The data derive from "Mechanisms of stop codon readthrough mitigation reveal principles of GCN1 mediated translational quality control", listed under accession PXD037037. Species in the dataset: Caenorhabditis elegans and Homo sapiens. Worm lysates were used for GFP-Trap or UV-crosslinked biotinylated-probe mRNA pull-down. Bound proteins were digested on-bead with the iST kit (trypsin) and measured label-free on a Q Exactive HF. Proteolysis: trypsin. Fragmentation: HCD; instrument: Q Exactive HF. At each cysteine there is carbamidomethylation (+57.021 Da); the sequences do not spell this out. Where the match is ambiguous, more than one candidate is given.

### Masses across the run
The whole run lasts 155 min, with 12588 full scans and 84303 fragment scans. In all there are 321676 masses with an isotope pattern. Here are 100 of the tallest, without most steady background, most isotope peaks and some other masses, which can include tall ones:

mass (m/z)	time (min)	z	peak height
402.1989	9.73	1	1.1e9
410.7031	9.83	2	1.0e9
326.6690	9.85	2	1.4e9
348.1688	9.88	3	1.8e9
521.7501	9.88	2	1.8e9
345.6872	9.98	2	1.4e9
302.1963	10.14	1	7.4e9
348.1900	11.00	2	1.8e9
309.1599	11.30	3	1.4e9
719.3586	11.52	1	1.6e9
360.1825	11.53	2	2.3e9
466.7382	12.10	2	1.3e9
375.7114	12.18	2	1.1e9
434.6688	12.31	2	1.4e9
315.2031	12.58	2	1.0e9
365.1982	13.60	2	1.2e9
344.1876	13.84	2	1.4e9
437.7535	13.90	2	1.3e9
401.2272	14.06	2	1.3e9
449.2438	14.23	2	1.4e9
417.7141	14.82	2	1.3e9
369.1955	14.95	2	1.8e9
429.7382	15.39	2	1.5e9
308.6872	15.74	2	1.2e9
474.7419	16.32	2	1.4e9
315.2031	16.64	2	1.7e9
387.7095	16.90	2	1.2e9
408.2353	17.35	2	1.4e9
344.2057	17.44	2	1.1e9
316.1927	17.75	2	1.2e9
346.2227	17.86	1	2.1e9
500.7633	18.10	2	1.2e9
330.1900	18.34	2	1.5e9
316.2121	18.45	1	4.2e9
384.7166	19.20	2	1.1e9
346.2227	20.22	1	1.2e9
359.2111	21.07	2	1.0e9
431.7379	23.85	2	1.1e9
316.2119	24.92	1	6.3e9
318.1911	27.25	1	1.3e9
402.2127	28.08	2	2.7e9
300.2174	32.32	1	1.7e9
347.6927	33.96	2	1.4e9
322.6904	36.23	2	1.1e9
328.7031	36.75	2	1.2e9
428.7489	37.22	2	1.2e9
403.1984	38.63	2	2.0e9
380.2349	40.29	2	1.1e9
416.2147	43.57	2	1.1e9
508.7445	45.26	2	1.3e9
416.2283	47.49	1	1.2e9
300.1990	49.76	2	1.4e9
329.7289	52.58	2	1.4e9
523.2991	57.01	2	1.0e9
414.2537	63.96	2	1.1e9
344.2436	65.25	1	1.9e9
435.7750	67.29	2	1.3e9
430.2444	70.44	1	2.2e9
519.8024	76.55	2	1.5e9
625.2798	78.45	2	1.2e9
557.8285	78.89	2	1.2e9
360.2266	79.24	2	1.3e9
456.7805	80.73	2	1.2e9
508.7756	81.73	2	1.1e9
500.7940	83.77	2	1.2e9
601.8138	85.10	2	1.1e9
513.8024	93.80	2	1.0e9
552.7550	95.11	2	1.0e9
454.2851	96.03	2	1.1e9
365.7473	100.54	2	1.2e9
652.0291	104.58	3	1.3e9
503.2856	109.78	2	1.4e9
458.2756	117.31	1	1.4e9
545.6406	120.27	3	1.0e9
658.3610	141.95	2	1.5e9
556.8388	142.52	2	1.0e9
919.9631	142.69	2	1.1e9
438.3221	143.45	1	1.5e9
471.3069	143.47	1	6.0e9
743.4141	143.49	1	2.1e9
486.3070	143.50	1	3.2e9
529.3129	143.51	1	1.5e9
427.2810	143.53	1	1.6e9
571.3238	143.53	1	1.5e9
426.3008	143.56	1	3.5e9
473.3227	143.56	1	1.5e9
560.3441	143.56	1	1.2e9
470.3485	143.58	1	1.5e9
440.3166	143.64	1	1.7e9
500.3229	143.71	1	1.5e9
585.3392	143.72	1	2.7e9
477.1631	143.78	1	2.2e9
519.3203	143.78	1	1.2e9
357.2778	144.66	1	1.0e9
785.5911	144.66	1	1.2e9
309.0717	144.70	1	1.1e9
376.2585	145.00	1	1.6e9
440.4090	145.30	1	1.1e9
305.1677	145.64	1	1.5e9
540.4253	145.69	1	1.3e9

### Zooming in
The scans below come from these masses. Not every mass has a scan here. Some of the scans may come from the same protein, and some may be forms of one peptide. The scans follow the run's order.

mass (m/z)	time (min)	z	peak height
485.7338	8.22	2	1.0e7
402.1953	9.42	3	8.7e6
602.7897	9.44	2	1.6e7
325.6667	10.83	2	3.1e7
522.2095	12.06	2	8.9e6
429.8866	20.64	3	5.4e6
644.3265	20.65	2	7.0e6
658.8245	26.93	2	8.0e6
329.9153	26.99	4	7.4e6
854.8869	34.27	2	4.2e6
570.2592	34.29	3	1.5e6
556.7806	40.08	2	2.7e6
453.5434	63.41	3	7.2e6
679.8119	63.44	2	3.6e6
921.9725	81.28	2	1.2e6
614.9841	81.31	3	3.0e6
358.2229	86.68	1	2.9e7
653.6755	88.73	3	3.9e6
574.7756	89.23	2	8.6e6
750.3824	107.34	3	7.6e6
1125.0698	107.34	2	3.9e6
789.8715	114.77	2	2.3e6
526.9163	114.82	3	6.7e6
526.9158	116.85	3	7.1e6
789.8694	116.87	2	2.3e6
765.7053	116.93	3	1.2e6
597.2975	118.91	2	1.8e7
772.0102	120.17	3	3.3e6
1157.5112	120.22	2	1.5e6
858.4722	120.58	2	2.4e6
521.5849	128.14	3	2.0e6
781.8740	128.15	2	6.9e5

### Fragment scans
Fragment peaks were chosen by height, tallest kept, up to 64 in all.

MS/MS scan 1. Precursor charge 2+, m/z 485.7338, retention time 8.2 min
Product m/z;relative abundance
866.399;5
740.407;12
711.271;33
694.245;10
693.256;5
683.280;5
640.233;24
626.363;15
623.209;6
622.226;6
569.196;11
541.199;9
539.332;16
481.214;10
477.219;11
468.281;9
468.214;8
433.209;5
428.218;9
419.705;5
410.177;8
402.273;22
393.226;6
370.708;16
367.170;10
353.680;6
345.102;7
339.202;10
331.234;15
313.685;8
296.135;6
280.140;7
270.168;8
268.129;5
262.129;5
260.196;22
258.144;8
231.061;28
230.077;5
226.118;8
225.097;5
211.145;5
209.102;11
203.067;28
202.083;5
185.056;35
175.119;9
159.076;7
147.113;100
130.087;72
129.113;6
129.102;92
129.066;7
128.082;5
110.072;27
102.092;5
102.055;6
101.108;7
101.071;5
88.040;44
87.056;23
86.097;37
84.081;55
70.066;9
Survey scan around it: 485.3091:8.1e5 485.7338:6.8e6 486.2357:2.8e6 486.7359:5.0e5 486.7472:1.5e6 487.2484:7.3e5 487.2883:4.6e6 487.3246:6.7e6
Best hit: DDNSHAALK [very strong]
Matched peaks: y1 147.11, y1-H2O 129.10, y1-NH3 130.09, imm K-NH3 84.08, a1 88.04, imm L/I 86.10, b7 711.27, a2 203.07, b2 231.06, imm H 110.07, b6 640.23, imm N 87.06, y4 402.27, y2 260.20, y5 539.33, y7 2+ 370.71, y6 626.36, y3 331.23, y7 740.41, prec-NH3 2+ 477.22, b5 569.20, int HA 209.10, b7-NH3 694.25, int SHAA 367.17, y8 2+ 428.22, a5 541.20, y6 2+ 313.69, int NSHA 410.18, y5 2+ 270.17, int HAA 280.14, b3 345.10, imm K 101.11, b6-NH3 623.21, int HAAL 393.23, b6-H2O 622.23, int SHA 296.14, y8-NH3 2+ 419.71, int NS 202.08, int DN 230.08, b7-H2O 693.26, a7 683.28, int SH 225.10

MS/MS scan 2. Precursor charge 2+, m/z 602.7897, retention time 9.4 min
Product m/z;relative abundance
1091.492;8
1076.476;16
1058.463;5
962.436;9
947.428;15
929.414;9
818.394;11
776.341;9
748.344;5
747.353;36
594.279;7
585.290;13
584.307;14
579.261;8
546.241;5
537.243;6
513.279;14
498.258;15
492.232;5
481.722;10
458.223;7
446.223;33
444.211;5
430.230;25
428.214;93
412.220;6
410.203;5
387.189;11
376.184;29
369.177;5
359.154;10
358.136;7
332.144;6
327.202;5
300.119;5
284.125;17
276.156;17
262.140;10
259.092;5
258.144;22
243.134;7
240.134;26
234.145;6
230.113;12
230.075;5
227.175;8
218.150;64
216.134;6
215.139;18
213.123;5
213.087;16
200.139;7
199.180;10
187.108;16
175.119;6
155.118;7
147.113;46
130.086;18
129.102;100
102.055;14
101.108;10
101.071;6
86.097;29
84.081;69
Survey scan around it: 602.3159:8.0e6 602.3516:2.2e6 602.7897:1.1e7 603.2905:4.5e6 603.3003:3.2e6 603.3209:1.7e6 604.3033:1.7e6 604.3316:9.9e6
Best hit: KEEAPASSEEK [very strong]
Matched peaks: y1-H2O 129.10, imm K-NH3 84.08, y1 147.11, y7 747.35, b2-H2O 240.13, a4 430.23, b2 258.14, y1-NH3 130.09, y2 276.16, y10 1076.48, y9 947.43, imm E 102.06, y8 818.39, b3 387.19, a1 101.11, b9 929.41, y5 579.26, prec-NH3 2+ 594.28, b4 458.22, y4 492.23, b10 1058.46, b3-H2O 369.18

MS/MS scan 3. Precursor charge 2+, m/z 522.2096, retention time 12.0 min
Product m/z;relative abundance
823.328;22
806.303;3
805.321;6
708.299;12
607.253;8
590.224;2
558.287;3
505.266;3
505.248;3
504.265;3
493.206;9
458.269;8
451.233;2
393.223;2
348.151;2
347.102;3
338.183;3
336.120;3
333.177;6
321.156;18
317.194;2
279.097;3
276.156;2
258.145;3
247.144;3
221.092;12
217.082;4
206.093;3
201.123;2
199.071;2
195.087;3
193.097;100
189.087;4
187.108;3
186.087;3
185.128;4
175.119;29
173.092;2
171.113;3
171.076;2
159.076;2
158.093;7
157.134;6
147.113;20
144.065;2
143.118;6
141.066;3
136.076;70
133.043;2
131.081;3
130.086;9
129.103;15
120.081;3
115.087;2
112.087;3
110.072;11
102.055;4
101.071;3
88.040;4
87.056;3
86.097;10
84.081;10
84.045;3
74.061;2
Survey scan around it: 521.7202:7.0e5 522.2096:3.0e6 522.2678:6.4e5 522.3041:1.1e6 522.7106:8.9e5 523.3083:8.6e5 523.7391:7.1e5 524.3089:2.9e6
Best hit: GYDTNCGEK [very strong]
Matched peaks: a2 193.10, imm Y 136.08, y7 823.33, y1 147.11, y1-H2O 129.10, b2 221.09, y6 708.30, imm K-NH3 84.08, y4 493.21, y1-NH3 130.09, y5 607.25, y3 333.18, y7-H2O 805.32, imm D 88.04, imm E 102.06, int DT 217.08, int DT-CO 189.09, int CGE 347.10, y2-H2O 258.15, imm E-H2O 84.05, y7-NH3 806.30, b3 336.12, int YD 279.10, imm N 87.06, imm T 74.06, y5-NH3 590.22, y2 276.16, int DT-H2O 199.07, imm C(cam) 133.04

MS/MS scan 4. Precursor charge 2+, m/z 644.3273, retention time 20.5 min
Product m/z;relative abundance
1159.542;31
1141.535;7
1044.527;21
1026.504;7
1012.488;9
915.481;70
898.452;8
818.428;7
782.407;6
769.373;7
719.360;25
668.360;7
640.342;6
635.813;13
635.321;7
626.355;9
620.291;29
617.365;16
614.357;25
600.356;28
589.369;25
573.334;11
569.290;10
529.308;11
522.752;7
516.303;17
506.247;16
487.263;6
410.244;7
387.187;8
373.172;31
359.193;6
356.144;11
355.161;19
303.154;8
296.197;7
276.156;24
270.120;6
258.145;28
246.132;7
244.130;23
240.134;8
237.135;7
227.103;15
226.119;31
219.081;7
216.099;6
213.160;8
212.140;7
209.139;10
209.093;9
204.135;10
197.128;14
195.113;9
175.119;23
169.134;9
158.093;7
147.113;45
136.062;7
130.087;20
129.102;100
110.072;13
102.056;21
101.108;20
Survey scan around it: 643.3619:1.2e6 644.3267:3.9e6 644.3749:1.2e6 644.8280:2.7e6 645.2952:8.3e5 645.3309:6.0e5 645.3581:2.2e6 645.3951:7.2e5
Best hit: KDEPVVNTEEK [very strong]
Matched peaks: y1-H2O 129.10, y8 915.48, y1 147.11, y10 1159.54, b2-H2O 226.12, b3 373.17, y5 620.29, y2-H2O 258.15, y6 719.36, y2 276.16, b2 244.13, imm E 102.06, y9 1044.53, y1-NH3 130.09, a1 101.11, b3-H2O 355.16, y4 506.25, b2-NH3 227.10, int PV 197.13, prec-NH3 2+ 635.81, b3-NH3 356.14, b5 569.29, int PV-CO 169.13, b9 1012.49, y3-H2O 387.19, y8-NH3 898.45, int PVV 296.20, y7 818.43, prec-H2O 2+ 635.32, y9-H2O 1026.50, b10 1141.54, b6 668.36, b7 782.41, int NT 216.10

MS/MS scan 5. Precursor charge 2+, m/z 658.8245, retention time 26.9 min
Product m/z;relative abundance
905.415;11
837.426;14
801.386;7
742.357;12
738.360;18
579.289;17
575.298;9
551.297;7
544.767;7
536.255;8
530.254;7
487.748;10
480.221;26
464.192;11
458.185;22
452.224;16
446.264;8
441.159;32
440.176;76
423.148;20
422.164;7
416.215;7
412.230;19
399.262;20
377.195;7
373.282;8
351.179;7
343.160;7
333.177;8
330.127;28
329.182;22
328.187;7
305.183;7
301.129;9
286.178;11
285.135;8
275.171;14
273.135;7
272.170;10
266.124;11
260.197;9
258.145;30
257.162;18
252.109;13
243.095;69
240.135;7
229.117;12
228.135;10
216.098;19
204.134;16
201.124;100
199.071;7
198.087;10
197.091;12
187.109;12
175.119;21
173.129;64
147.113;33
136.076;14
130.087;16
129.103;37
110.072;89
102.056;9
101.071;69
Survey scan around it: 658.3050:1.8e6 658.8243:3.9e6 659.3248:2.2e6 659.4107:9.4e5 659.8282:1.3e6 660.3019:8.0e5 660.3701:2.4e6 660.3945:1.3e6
Best hit: DINHVYYHQK [very strong]
Matched peaks: a2 201.12, imm H 110.07, imm Q 101.07, y1-H2O 129.10, y1 147.11, y2-NH3 258.15, b4 480.22, y3 412.23, y2-H2O 257.16, y5 738.36, b5 579.29, a4 452.22, y1-NH3 130.09, y6 837.43, y2 275.17, imm Y 136.08, b2 229.12, b6 742.36, int YYH 464.19, b7 905.42, y7 2+ 487.75, y4 575.30, y8-NH3 2+ 536.26, b3 343.16, y8 2+ 544.77, int NHV 351.18, a5 551.30

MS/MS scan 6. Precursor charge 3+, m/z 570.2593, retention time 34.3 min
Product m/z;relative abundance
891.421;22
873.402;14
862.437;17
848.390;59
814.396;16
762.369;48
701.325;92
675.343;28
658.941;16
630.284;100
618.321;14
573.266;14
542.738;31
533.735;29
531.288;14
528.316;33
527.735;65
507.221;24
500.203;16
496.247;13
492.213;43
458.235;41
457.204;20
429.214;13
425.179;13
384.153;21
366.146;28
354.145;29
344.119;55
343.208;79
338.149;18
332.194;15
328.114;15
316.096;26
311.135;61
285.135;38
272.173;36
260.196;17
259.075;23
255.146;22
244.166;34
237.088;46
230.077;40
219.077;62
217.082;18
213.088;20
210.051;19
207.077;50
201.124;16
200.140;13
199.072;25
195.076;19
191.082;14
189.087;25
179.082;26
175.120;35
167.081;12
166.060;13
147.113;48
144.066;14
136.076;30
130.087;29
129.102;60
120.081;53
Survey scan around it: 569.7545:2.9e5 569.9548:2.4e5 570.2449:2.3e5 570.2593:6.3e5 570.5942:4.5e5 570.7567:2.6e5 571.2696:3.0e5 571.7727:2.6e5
Best hit: DTETASNVESGSSTAPR [very strong]
Matched peaks: y3 343.21, y8 762.37, y2 272.17, y1 175.12, y7 675.34, a2 189.09, b2-H2O 199.07, y2-NH3 255.15, y9 891.42, b2 217.08, b5-H2O 500.20, b3-H2O 328.11, y9-H2O 873.40, y6 618.32, y5 531.29

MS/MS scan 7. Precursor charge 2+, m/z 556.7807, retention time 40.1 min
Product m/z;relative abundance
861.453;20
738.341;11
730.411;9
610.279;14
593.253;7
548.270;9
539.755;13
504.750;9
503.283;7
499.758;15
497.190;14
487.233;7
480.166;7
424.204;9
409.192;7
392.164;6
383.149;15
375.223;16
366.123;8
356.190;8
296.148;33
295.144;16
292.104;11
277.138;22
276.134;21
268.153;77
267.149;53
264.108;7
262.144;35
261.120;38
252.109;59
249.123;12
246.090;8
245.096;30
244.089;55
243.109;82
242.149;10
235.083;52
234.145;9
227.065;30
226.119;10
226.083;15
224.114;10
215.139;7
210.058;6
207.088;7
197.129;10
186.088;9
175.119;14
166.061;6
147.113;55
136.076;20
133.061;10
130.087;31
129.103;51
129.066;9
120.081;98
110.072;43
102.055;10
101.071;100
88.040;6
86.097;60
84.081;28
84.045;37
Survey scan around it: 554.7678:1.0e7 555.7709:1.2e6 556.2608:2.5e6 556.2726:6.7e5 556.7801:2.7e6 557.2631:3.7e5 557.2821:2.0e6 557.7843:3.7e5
Best hit: NHMNLQIDK [very strong]
Matched peaks: imm Q 101.07, imm L/I 86.10, b2 252.11, y1 147.11, b2-NH3 235.08, y1-H2O 129.10, imm H 110.07, imm Q-NH3 84.05, y2 262.14, y1-NH3 130.09, imm K-NH3 84.08, y7 861.45, y3 375.22, b3 383.15, y8 2+ 499.76, b4 497.19, b5 610.28, b6 738.34, a2 224.11, y6 730.41, prec-NH3 2+ 548.27, int NLQ 356.19, b3-NH3 366.12, int MNLQ 487.23, b4-NH3 480.17, b5-NH3 593.25, y4 503.28, imm D 88.04

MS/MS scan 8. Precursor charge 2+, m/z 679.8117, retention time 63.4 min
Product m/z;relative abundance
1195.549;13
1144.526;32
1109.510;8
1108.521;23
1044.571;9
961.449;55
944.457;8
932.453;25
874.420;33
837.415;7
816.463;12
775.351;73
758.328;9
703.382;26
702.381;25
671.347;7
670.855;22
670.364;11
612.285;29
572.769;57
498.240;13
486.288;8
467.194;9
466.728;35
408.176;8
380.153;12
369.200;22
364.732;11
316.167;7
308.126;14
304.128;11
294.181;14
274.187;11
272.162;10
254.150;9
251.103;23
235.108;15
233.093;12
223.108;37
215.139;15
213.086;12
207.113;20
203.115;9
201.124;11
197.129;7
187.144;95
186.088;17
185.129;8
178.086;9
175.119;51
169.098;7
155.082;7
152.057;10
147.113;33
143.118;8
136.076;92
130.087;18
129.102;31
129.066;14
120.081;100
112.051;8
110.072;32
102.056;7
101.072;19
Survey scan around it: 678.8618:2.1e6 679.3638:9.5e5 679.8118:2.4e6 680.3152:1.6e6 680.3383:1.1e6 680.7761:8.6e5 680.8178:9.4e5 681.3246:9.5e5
Best hit: YSFSVYNEGHR [very strong]
Matched peaks: imm F 120.08, imm Y 136.08, y6 775.35, y8 961.45, y1 175.12, a2 223.11, y7 874.42, imm H 110.07, y5 612.29, b2 251.10, y9 1108.52, y3 369.20, int SF-CO 207.11, int SF 235.11, y4 498.24, y10 1195.55, b2-H2O 233.09, b4-H2O 467.19, y6-NH3 758.33, imm E 102.06

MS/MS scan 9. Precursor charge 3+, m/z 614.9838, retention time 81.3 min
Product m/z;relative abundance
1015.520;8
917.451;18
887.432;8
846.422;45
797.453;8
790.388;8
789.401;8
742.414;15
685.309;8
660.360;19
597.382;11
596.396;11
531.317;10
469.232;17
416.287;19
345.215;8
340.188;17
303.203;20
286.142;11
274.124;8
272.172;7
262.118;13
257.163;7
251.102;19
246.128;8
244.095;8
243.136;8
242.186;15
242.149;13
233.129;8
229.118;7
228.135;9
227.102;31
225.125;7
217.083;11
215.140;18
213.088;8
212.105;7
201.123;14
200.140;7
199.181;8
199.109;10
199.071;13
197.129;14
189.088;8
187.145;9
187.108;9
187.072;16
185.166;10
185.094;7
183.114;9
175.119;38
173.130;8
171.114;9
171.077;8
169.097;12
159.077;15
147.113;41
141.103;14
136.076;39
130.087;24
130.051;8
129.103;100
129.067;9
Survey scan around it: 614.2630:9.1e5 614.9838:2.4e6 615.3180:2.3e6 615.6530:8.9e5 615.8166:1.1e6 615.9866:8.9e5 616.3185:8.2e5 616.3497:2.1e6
Best hit: LKPELESEAGEEDLGVK [very strong]
Matched peaks: y1-H2O 129.10, y8 846.42, y1 147.11, y1-NH3 130.09, y3 303.20, y6 660.36, y4 416.29, y9 917.45, int PELE 469.23, int PEL 340.19, b2 242.19, int DLG 286.14, y5 531.32, y7 789.40, int PELESE 685.31

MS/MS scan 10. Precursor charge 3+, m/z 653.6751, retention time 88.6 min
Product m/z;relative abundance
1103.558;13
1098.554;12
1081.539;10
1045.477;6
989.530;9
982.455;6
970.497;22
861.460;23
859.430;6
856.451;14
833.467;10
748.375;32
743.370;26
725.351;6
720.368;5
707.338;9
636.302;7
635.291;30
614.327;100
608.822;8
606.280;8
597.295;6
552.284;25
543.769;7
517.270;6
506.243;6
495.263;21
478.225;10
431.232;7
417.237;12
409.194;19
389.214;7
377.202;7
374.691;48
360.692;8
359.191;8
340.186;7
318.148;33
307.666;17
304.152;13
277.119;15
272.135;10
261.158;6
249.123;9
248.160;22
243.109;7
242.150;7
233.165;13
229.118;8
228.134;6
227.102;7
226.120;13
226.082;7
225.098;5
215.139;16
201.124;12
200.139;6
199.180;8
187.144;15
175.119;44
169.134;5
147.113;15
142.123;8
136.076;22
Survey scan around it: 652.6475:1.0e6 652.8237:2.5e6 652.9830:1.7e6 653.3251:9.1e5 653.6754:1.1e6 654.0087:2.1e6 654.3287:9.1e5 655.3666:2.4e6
Best hit: DRHPELIQNLEPQVDR [very strong]
Matched peaks: y5 614.33, b6 2+ 374.69, y1 175.12, b5 2+ 318.15, b6 748.38, b5 635.29, y6 743.37, b9 2+ 552.28, b7 861.46, y8 970.50, b8 2+ 495.26, b3 409.19, y5 2+ 307.67, y7 856.45, int PQ 226.12, b9 1103.56, y9 1098.55, a7 833.47, y9-NH3 1081.54, b2 272.14, b10 2+ 608.82, int IQ 242.15, int PEL 340.19, y3 389.21, b7 2+ 431.23, int PE 227.10, b9-NH3 2+ 543.77, int QN 243.11, y6-H2O 725.35, y4 517.27, b4 506.24, int NL-CO 200.14, y5-NH3 597.30, int NL 228.13

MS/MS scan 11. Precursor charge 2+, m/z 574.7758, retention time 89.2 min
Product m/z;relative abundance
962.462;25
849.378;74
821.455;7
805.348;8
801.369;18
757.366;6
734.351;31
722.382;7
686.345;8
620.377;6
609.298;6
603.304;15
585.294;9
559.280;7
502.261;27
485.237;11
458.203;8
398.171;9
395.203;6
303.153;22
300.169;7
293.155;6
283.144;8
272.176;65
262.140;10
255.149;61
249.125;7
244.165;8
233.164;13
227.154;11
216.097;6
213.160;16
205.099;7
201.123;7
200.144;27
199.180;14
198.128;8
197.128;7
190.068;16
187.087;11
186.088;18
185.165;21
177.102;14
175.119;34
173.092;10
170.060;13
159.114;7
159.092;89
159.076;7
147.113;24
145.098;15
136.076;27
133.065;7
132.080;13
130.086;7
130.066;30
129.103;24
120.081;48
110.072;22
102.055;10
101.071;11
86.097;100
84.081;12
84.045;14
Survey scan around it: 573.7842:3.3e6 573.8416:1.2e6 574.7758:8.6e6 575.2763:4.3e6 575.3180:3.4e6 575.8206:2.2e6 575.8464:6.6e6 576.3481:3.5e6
Best hit: WLDMTPTER [very strong]
Matched peaks: imm L/I 86.10, imm W 159.09, y7 849.38, a2 272.18, y1 175.12, y6 734.35, y4 502.26, y8 962.46, imm E-H2O 84.05, y4-NH3 485.24, imm E 102.06, y5-H2O 585.29, b2 300.17, y5-H2O 2+ 293.16

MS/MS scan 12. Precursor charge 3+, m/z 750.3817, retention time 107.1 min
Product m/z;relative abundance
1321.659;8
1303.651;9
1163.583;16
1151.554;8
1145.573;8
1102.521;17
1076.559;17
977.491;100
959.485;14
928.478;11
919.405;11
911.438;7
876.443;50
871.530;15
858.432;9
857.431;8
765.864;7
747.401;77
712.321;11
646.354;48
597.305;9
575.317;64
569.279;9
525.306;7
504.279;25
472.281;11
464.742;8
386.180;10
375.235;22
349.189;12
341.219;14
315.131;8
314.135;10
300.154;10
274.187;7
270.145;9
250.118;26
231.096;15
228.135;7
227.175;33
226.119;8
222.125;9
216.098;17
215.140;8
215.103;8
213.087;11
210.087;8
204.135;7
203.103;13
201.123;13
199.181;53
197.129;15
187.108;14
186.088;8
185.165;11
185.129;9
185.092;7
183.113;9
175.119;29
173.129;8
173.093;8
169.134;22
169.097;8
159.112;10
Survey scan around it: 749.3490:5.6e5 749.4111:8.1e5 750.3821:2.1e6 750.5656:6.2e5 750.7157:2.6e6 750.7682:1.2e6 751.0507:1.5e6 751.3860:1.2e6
Best hit: LLNTTAENAGTSVTETAAETVR [very strong]
Matched peaks: y9 977.49, y7 747.40, y5 575.32, a2 199.18, y8 876.44, y6 646.35, b2 227.18, y1 175.12, y4 504.28, y3 375.24, int NT 216.10, y10 1076.56, y11 1163.58, int TE 231.10, y9-H2O 959.49, b3 341.22, int SV 187.11, int TT 203.10, int VT 201.12, int TE-H2O 213.09, b9 928.48, int SV-CO 159.11, y8-H2O 858.43, y13-H2O 1303.65, int VT-H2O 183.11, b8 857.43, y13 1321.66, int VT-CO 173.13, int TA 173.09, int SV-H2O 169.10, y11-H2O 1145.57, int AEN 315.13, int NA 186.09, int LN 228.14, int TT-H2O 185.09, b9-NH3 911.44, y2 274.19, b5-H2O 525.31

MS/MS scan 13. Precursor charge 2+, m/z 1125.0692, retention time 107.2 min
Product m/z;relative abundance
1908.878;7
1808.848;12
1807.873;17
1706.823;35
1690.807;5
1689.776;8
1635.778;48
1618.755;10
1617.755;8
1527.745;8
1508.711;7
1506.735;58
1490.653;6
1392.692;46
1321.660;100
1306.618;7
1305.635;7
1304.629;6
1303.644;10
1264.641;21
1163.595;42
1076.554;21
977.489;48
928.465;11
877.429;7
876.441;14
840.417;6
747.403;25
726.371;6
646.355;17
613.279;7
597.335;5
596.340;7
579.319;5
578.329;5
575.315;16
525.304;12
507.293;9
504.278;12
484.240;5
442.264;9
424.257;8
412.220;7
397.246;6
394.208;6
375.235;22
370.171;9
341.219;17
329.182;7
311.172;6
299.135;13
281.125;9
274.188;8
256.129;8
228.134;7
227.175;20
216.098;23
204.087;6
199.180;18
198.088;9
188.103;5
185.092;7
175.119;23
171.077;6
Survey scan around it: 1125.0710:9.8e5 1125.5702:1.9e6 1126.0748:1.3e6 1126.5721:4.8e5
The same neutral mass as scan 12, at another charge and at about the same time. Recurring here: that scan's y5, y6, y7, y8, y9, y10, y11 and y13.
Best hit: LLNTTAENAGTSVTETAAETVR [very strong]
Matched peaks: y13 1321.66, y15 1506.74, y9 977.49, y16 1635.78, y14 1392.69, y11 1163.60, y17 1706.82, y7 747.40, y1 175.12, int NT 216.10, y3 375.24, y12 1264.64, y10 1076.55, b2 227.18, a2 199.18, y18 1807.87, b3 341.22, y6 646.36, y5 575.32, y8 876.44, b5-H2O 525.30, y4 504.28, b9 928.47, y13-H2O 1303.64, y16-NH3 1618.76, b4 442.26, int NT-H2O 198.09, y17-NH3 1689.78, y16-H2O 1617.76, y2 274.19, b4-H2O 424.26, b6-H2O 596.34, int LNT 329.18, int LN 228.13, y13-NH3 isotope 1305.64, int LNT-H2O 311.17, b7-NH3 726.37, y13-NH3 1304.63, b8-NH3 840.42, int NT-CO 188.10

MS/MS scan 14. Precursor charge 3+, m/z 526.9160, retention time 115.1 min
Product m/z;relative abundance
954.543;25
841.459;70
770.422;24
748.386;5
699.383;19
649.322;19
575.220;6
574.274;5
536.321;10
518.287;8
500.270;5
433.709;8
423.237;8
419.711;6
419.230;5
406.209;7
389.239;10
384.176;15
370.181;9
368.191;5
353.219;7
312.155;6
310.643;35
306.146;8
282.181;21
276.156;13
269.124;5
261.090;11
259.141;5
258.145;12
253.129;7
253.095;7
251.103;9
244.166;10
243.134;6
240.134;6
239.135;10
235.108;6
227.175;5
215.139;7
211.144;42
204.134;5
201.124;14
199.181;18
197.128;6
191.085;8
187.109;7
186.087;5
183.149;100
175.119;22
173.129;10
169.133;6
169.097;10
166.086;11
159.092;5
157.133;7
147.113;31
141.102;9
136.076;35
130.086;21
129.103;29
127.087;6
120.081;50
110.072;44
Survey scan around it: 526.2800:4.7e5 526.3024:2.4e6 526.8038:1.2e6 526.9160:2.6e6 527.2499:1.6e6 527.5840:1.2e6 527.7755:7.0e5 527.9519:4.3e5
Best hit: M[Oxidation]ANVHDFVMELEK [very strong]
Matched peaks: imm F 120.08, imm H 110.07, y1 147.11, y1-H2O 129.10, y1-NH3 130.09, y5 649.32, y2 276.16, y2-H2O 258.15, y3 389.24, a2 191.09, y4 518.29, y6 748.39, y9 2+ 574.27, b3-CH4SO 269.12, b4-CH4SO 368.19, y4-H2O 500.27

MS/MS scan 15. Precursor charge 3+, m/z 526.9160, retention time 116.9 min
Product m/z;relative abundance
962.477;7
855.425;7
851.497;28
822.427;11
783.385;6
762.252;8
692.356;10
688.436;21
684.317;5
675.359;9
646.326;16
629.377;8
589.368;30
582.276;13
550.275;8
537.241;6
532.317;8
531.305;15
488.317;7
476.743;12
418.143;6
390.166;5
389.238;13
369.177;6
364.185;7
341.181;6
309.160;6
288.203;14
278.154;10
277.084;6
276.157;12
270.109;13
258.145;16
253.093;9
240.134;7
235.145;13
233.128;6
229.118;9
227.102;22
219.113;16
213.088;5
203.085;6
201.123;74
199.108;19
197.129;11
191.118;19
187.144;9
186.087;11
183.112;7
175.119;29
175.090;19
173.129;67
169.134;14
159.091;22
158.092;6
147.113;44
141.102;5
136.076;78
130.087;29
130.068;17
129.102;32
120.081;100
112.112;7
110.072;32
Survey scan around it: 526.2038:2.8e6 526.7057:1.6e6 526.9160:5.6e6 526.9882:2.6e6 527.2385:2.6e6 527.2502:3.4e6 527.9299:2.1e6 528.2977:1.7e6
The same precursor as scan 14, but 2 min later. A modification may sit on another residue here, which would move the fragments between the two sites. Shared peaks include scan 14's y1, y2 and y3.
Best hit: MANVHDFVM[Oxidation]ELEK [strong]
Matched peaks: imm F 120.08, y1 147.11, imm H 110.07, y1-H2O 129.10, y1-NH3 130.09, a2 175.09, y2-NH3 2+ 130.07, y2-H2O 258.15, y3 389.24, y9 2+ 582.28, y2 276.16, y9-CH4SO 2+ 550.28, b2 203.09

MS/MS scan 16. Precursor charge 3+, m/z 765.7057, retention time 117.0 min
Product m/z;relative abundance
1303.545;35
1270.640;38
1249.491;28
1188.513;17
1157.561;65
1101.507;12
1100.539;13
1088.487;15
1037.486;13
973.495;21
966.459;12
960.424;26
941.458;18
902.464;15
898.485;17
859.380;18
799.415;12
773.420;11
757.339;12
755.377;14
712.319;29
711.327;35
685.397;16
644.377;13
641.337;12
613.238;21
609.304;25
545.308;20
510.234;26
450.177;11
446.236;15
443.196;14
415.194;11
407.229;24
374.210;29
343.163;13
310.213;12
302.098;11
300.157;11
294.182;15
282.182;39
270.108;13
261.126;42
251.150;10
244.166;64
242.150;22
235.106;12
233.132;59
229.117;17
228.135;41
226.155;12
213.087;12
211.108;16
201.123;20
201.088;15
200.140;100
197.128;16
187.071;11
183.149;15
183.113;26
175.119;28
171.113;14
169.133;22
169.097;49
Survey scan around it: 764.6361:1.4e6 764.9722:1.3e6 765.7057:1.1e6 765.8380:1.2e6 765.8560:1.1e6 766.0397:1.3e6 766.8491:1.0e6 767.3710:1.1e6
Best hit: LQQTIAETNQMAEEVVSTM[Oxidation]R [strong]
Matched peaks: y1 175.12, y4 510.23, y5 609.30, b2 242.15, y9-CH4SO 973.50, y5-CH4SO 545.31, y8-CH4SO 902.46, y4-CH4SO 446.24, y6-CH4SO 644.38, y9 1037.49, y8 966.46, y7-CH4SO 773.42
Further peaks fit a co-eluting peptide: NLDSCWNSFYPK, 2+, precursor 765.84. Ions: b2 228.14, y2 244.17, b3 343.16, y3 407.23, y6 755.38, y7 941.46, y9 1188.51, y10 1303.55

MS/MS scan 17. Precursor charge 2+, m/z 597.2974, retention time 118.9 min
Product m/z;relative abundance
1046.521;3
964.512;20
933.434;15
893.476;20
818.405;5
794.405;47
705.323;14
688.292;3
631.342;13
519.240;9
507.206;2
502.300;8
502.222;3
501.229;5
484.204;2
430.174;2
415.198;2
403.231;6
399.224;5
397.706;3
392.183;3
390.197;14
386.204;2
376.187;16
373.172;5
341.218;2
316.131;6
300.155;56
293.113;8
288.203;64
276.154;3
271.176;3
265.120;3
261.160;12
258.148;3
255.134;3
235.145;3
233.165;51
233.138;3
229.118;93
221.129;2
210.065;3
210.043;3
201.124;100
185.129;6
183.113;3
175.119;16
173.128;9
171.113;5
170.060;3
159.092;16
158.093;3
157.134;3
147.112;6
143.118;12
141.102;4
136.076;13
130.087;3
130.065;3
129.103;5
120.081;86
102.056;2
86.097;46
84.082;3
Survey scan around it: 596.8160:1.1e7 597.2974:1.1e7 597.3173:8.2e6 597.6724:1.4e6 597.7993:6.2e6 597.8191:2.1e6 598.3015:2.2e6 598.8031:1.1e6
Best hit: FLDIWENEK [very strong]
Matched peaks: imm F 120.08, a2 233.17, imm L/I 86.10, imm W 159.09, b3 376.19, y7 933.43, y5 705.32, y3 390.20, b2 261.16, y4 519.24, y1 147.11, y1-H2O 129.10, y3-NH3 373.17, y4-H2O 501.23, y6 818.41, y2 276.15, y8 1046.52, y4-NH3 502.22, y1-NH3 130.09, y5-NH3 688.29, imm K-NH3 84.08, y2-H2O 258.15, int DIW 415.20, imm E 102.06, int WEN 430.17
Further peaks fit a co-eluting peptide: DLAVYEVDLR, 2+, precursor 596.82. Ions: y1 175.12, b2 229.12, y2 288.20, b3 300.16, b4 399.22, y3 403.23, y4 502.30, y5 631.34, y6 794.41, y7 893.48, y8 964.51

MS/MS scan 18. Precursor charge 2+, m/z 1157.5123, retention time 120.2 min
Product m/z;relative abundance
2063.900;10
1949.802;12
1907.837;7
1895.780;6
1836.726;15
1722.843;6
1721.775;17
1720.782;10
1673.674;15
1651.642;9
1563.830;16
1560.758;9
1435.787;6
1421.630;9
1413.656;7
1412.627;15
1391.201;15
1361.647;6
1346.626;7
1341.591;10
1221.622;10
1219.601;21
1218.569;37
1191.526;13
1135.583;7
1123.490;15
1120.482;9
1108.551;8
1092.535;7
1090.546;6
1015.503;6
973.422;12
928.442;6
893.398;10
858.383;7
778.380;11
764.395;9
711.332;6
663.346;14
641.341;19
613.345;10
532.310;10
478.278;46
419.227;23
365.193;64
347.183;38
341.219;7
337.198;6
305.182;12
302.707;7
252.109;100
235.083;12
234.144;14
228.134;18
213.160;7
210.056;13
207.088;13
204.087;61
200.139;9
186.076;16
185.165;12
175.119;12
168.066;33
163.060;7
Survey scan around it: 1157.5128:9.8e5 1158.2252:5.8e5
Best hit: HNILYGCDFATEDDMLNASK [very strong]
Matched peaks: b2 252.11, b3 365.19, b4 478.28, b3-H2O 347.18, y4 419.23, b5 641.34, int NI 228.13, y15 1673.67, y10 1123.49, y16 1836.73, y2 234.14, y6 663.35, b10 1191.53, y17 1949.80, b8 973.42, y3 305.18, b2-NH3 235.08, y7 778.38, y8 893.40, y12 1341.59, a5 613.35, y5 532.31, b14 1651.64, b12 1421.63, b9 1120.48, int NI-CO 200.14, b7 858.38, int NIL 341.22, b16 1895.78, a3 337.20

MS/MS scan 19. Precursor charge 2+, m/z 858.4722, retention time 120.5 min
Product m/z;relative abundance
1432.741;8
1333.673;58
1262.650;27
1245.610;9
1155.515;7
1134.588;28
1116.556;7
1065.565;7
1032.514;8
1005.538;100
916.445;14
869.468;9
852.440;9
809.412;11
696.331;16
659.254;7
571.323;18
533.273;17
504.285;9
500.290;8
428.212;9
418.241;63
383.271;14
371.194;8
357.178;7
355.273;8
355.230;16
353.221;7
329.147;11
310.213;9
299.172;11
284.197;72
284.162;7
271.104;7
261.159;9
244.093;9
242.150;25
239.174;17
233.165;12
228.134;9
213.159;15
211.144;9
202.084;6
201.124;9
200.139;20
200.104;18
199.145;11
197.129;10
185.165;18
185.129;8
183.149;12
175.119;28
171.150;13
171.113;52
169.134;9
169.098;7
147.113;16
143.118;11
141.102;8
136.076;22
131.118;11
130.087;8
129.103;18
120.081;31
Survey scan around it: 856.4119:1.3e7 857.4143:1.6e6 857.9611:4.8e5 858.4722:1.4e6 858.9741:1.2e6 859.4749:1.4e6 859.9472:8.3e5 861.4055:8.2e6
Best hit: VALVAQEPVLYN[Deamidated]GSVR [very strong]
Matched peaks: y9 1005.54, b3 284.20, y4 418.24, y12 1333.67, b2 171.11, y1 175.12, y10 1134.59, y11 1262.65, imm Y 136.08, int AQ 200.10, int LV-CO 185.17, y5 533.27, y6 696.33, int LV 213.16, b4 383.27, y7 809.41, a2 143.12, int AQE 329.15, int VAQ 299.17, int PV 197.13, y11-NH3 1245.61, int PVL 310.21, int PV-CO 169.13, int VAQE 428.21, int AL 185.13, y13 1432.74, a4 355.27, y10-H2O 1116.56

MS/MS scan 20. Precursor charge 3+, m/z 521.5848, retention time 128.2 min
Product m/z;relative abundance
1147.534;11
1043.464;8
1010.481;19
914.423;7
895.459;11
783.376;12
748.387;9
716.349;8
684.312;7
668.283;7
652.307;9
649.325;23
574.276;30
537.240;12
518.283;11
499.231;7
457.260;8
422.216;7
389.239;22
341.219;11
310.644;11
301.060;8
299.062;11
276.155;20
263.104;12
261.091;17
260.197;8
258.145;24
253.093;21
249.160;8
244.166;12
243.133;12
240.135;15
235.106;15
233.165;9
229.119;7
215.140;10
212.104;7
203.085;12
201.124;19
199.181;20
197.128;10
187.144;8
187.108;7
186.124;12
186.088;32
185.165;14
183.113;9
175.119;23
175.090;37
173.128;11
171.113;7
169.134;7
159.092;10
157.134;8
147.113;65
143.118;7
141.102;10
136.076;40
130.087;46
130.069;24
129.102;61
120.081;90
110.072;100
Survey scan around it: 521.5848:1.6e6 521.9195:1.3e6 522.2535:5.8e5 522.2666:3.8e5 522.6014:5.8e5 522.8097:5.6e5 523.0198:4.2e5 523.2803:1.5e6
Compared with scan 14, this peptide measures about 15.99 Da lighter. Shared peaks include that scan's y1, y2, y3, y4, y5, y6 and y9 2+.
Best hit: MANVHDFVMELEK [very strong]
Matched peaks: imm H 110.07, imm F 120.08, y1 147.11, y1-H2O 129.10, y1-NH3 130.09, a2 175.09, int AN 186.09, y9 2+ 574.28, y2-NH3 2+ 130.07, y2-H2O 258.15, y5 649.33, y3 389.24, int HD 253.09, y2 276.16, y8 1010.48, int ME 261.09, int DF-CO 235.11, b2 203.09, int EL 243.13, int DF 263.10, y4 518.28, y7 895.46, y9 1147.53, int EL-CO 215.14, y6 748.39, y12 2+ 716.35, int ANVH 422.22, b6 668.28, int VHDF 499.23, b8 914.42

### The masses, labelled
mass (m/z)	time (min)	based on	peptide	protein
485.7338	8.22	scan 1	DDNSHAALK	F37A4.1
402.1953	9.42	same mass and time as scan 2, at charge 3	KEEAPASSEEK	attf-2
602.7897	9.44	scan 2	KEEAPASSEEK	attf-2
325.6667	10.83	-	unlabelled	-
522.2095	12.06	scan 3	GYDTNCGEK	haf-2
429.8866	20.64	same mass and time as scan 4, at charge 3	KDEPVVNTEEK	attf-2
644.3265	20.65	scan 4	KDEPVVNTEEK	attf-2
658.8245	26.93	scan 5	DINHVYYHQK	haf-2
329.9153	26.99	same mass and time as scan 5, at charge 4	DINHVYYHQK	haf-2
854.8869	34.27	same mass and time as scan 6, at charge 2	DTETASNVESGSSTAPR	haf-2
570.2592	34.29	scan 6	DTETASNVESGSSTAPR	haf-2
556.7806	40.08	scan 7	NHMNLQIDK	F37A4.1
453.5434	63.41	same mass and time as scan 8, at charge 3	YSFSVYNEGHR	pgap-1
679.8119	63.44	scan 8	YSFSVYNEGHR	pgap-1
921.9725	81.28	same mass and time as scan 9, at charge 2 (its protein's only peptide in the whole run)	LKPELESEAGEEDLGVK	Glutaredoxin domain-containing protein (Q20519) (rests on one peptide)
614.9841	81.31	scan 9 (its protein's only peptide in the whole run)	LKPELESEAGEEDLGVK	Glutaredoxin domain-containing protein (Q20519) (rests on one peptide)
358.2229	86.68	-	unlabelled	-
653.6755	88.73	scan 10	DRHPELIQNLEPQVDR	F37A4.1
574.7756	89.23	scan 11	WLDMTPTER	F37A4.1
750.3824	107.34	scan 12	LLNTTAENAGTSVTETAAETVR	haf-2
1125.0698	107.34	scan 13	LLNTTAENAGTSVTETAAETVR	haf-2
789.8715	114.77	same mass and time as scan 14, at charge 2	M[Oxidation]ANVHDFVMELEK	haf-2
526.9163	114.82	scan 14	M[Oxidation]ANVHDFVMELEK	haf-2
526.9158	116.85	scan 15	MANVHDFVM[Oxidation]ELEK	haf-2
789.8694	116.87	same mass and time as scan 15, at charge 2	MANVHDFVM[Oxidation]ELEK	haf-2
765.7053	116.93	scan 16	LQQTIAETNQMAEEVVSTM[Oxidation]R	haf-2
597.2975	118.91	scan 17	FLDIWENEK	F37A4.1
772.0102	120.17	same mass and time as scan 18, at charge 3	HNILYGCDFATEDDMLNASK	haf-2
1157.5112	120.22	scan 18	HNILYGCDFATEDDMLNASK	haf-2
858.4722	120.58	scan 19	VALVAQEPVLYN[Deamidated]GSVR	haf-2
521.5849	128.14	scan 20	MANVHDFVMELEK	haf-2
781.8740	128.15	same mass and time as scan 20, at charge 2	MANVHDFVMELEK	haf-2

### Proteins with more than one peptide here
- Scans 1, 7, 10, 11 and 17: 5 peptides of Uncharacterized protein F37A4.1 (F37A4.1, P41879). These scans cover residues 100-108, 112-120, 351-359 and 407-431 of its 482 residues.
- Scans 2 and 4: 2 peptides of AT hook Transcription Factor family (attf-2, O17406). These scans cover residues 170-191 of its 415 residues.
- Scans 3, 5, 6, 12, 13, 14, 15, 16, 18, 19 and 20: 8 peptides of ABC-type antigen peptide transporter (haf-2, O02086). These scans cover residues 152-190, 380-399 and 594-661 of its 773 residues.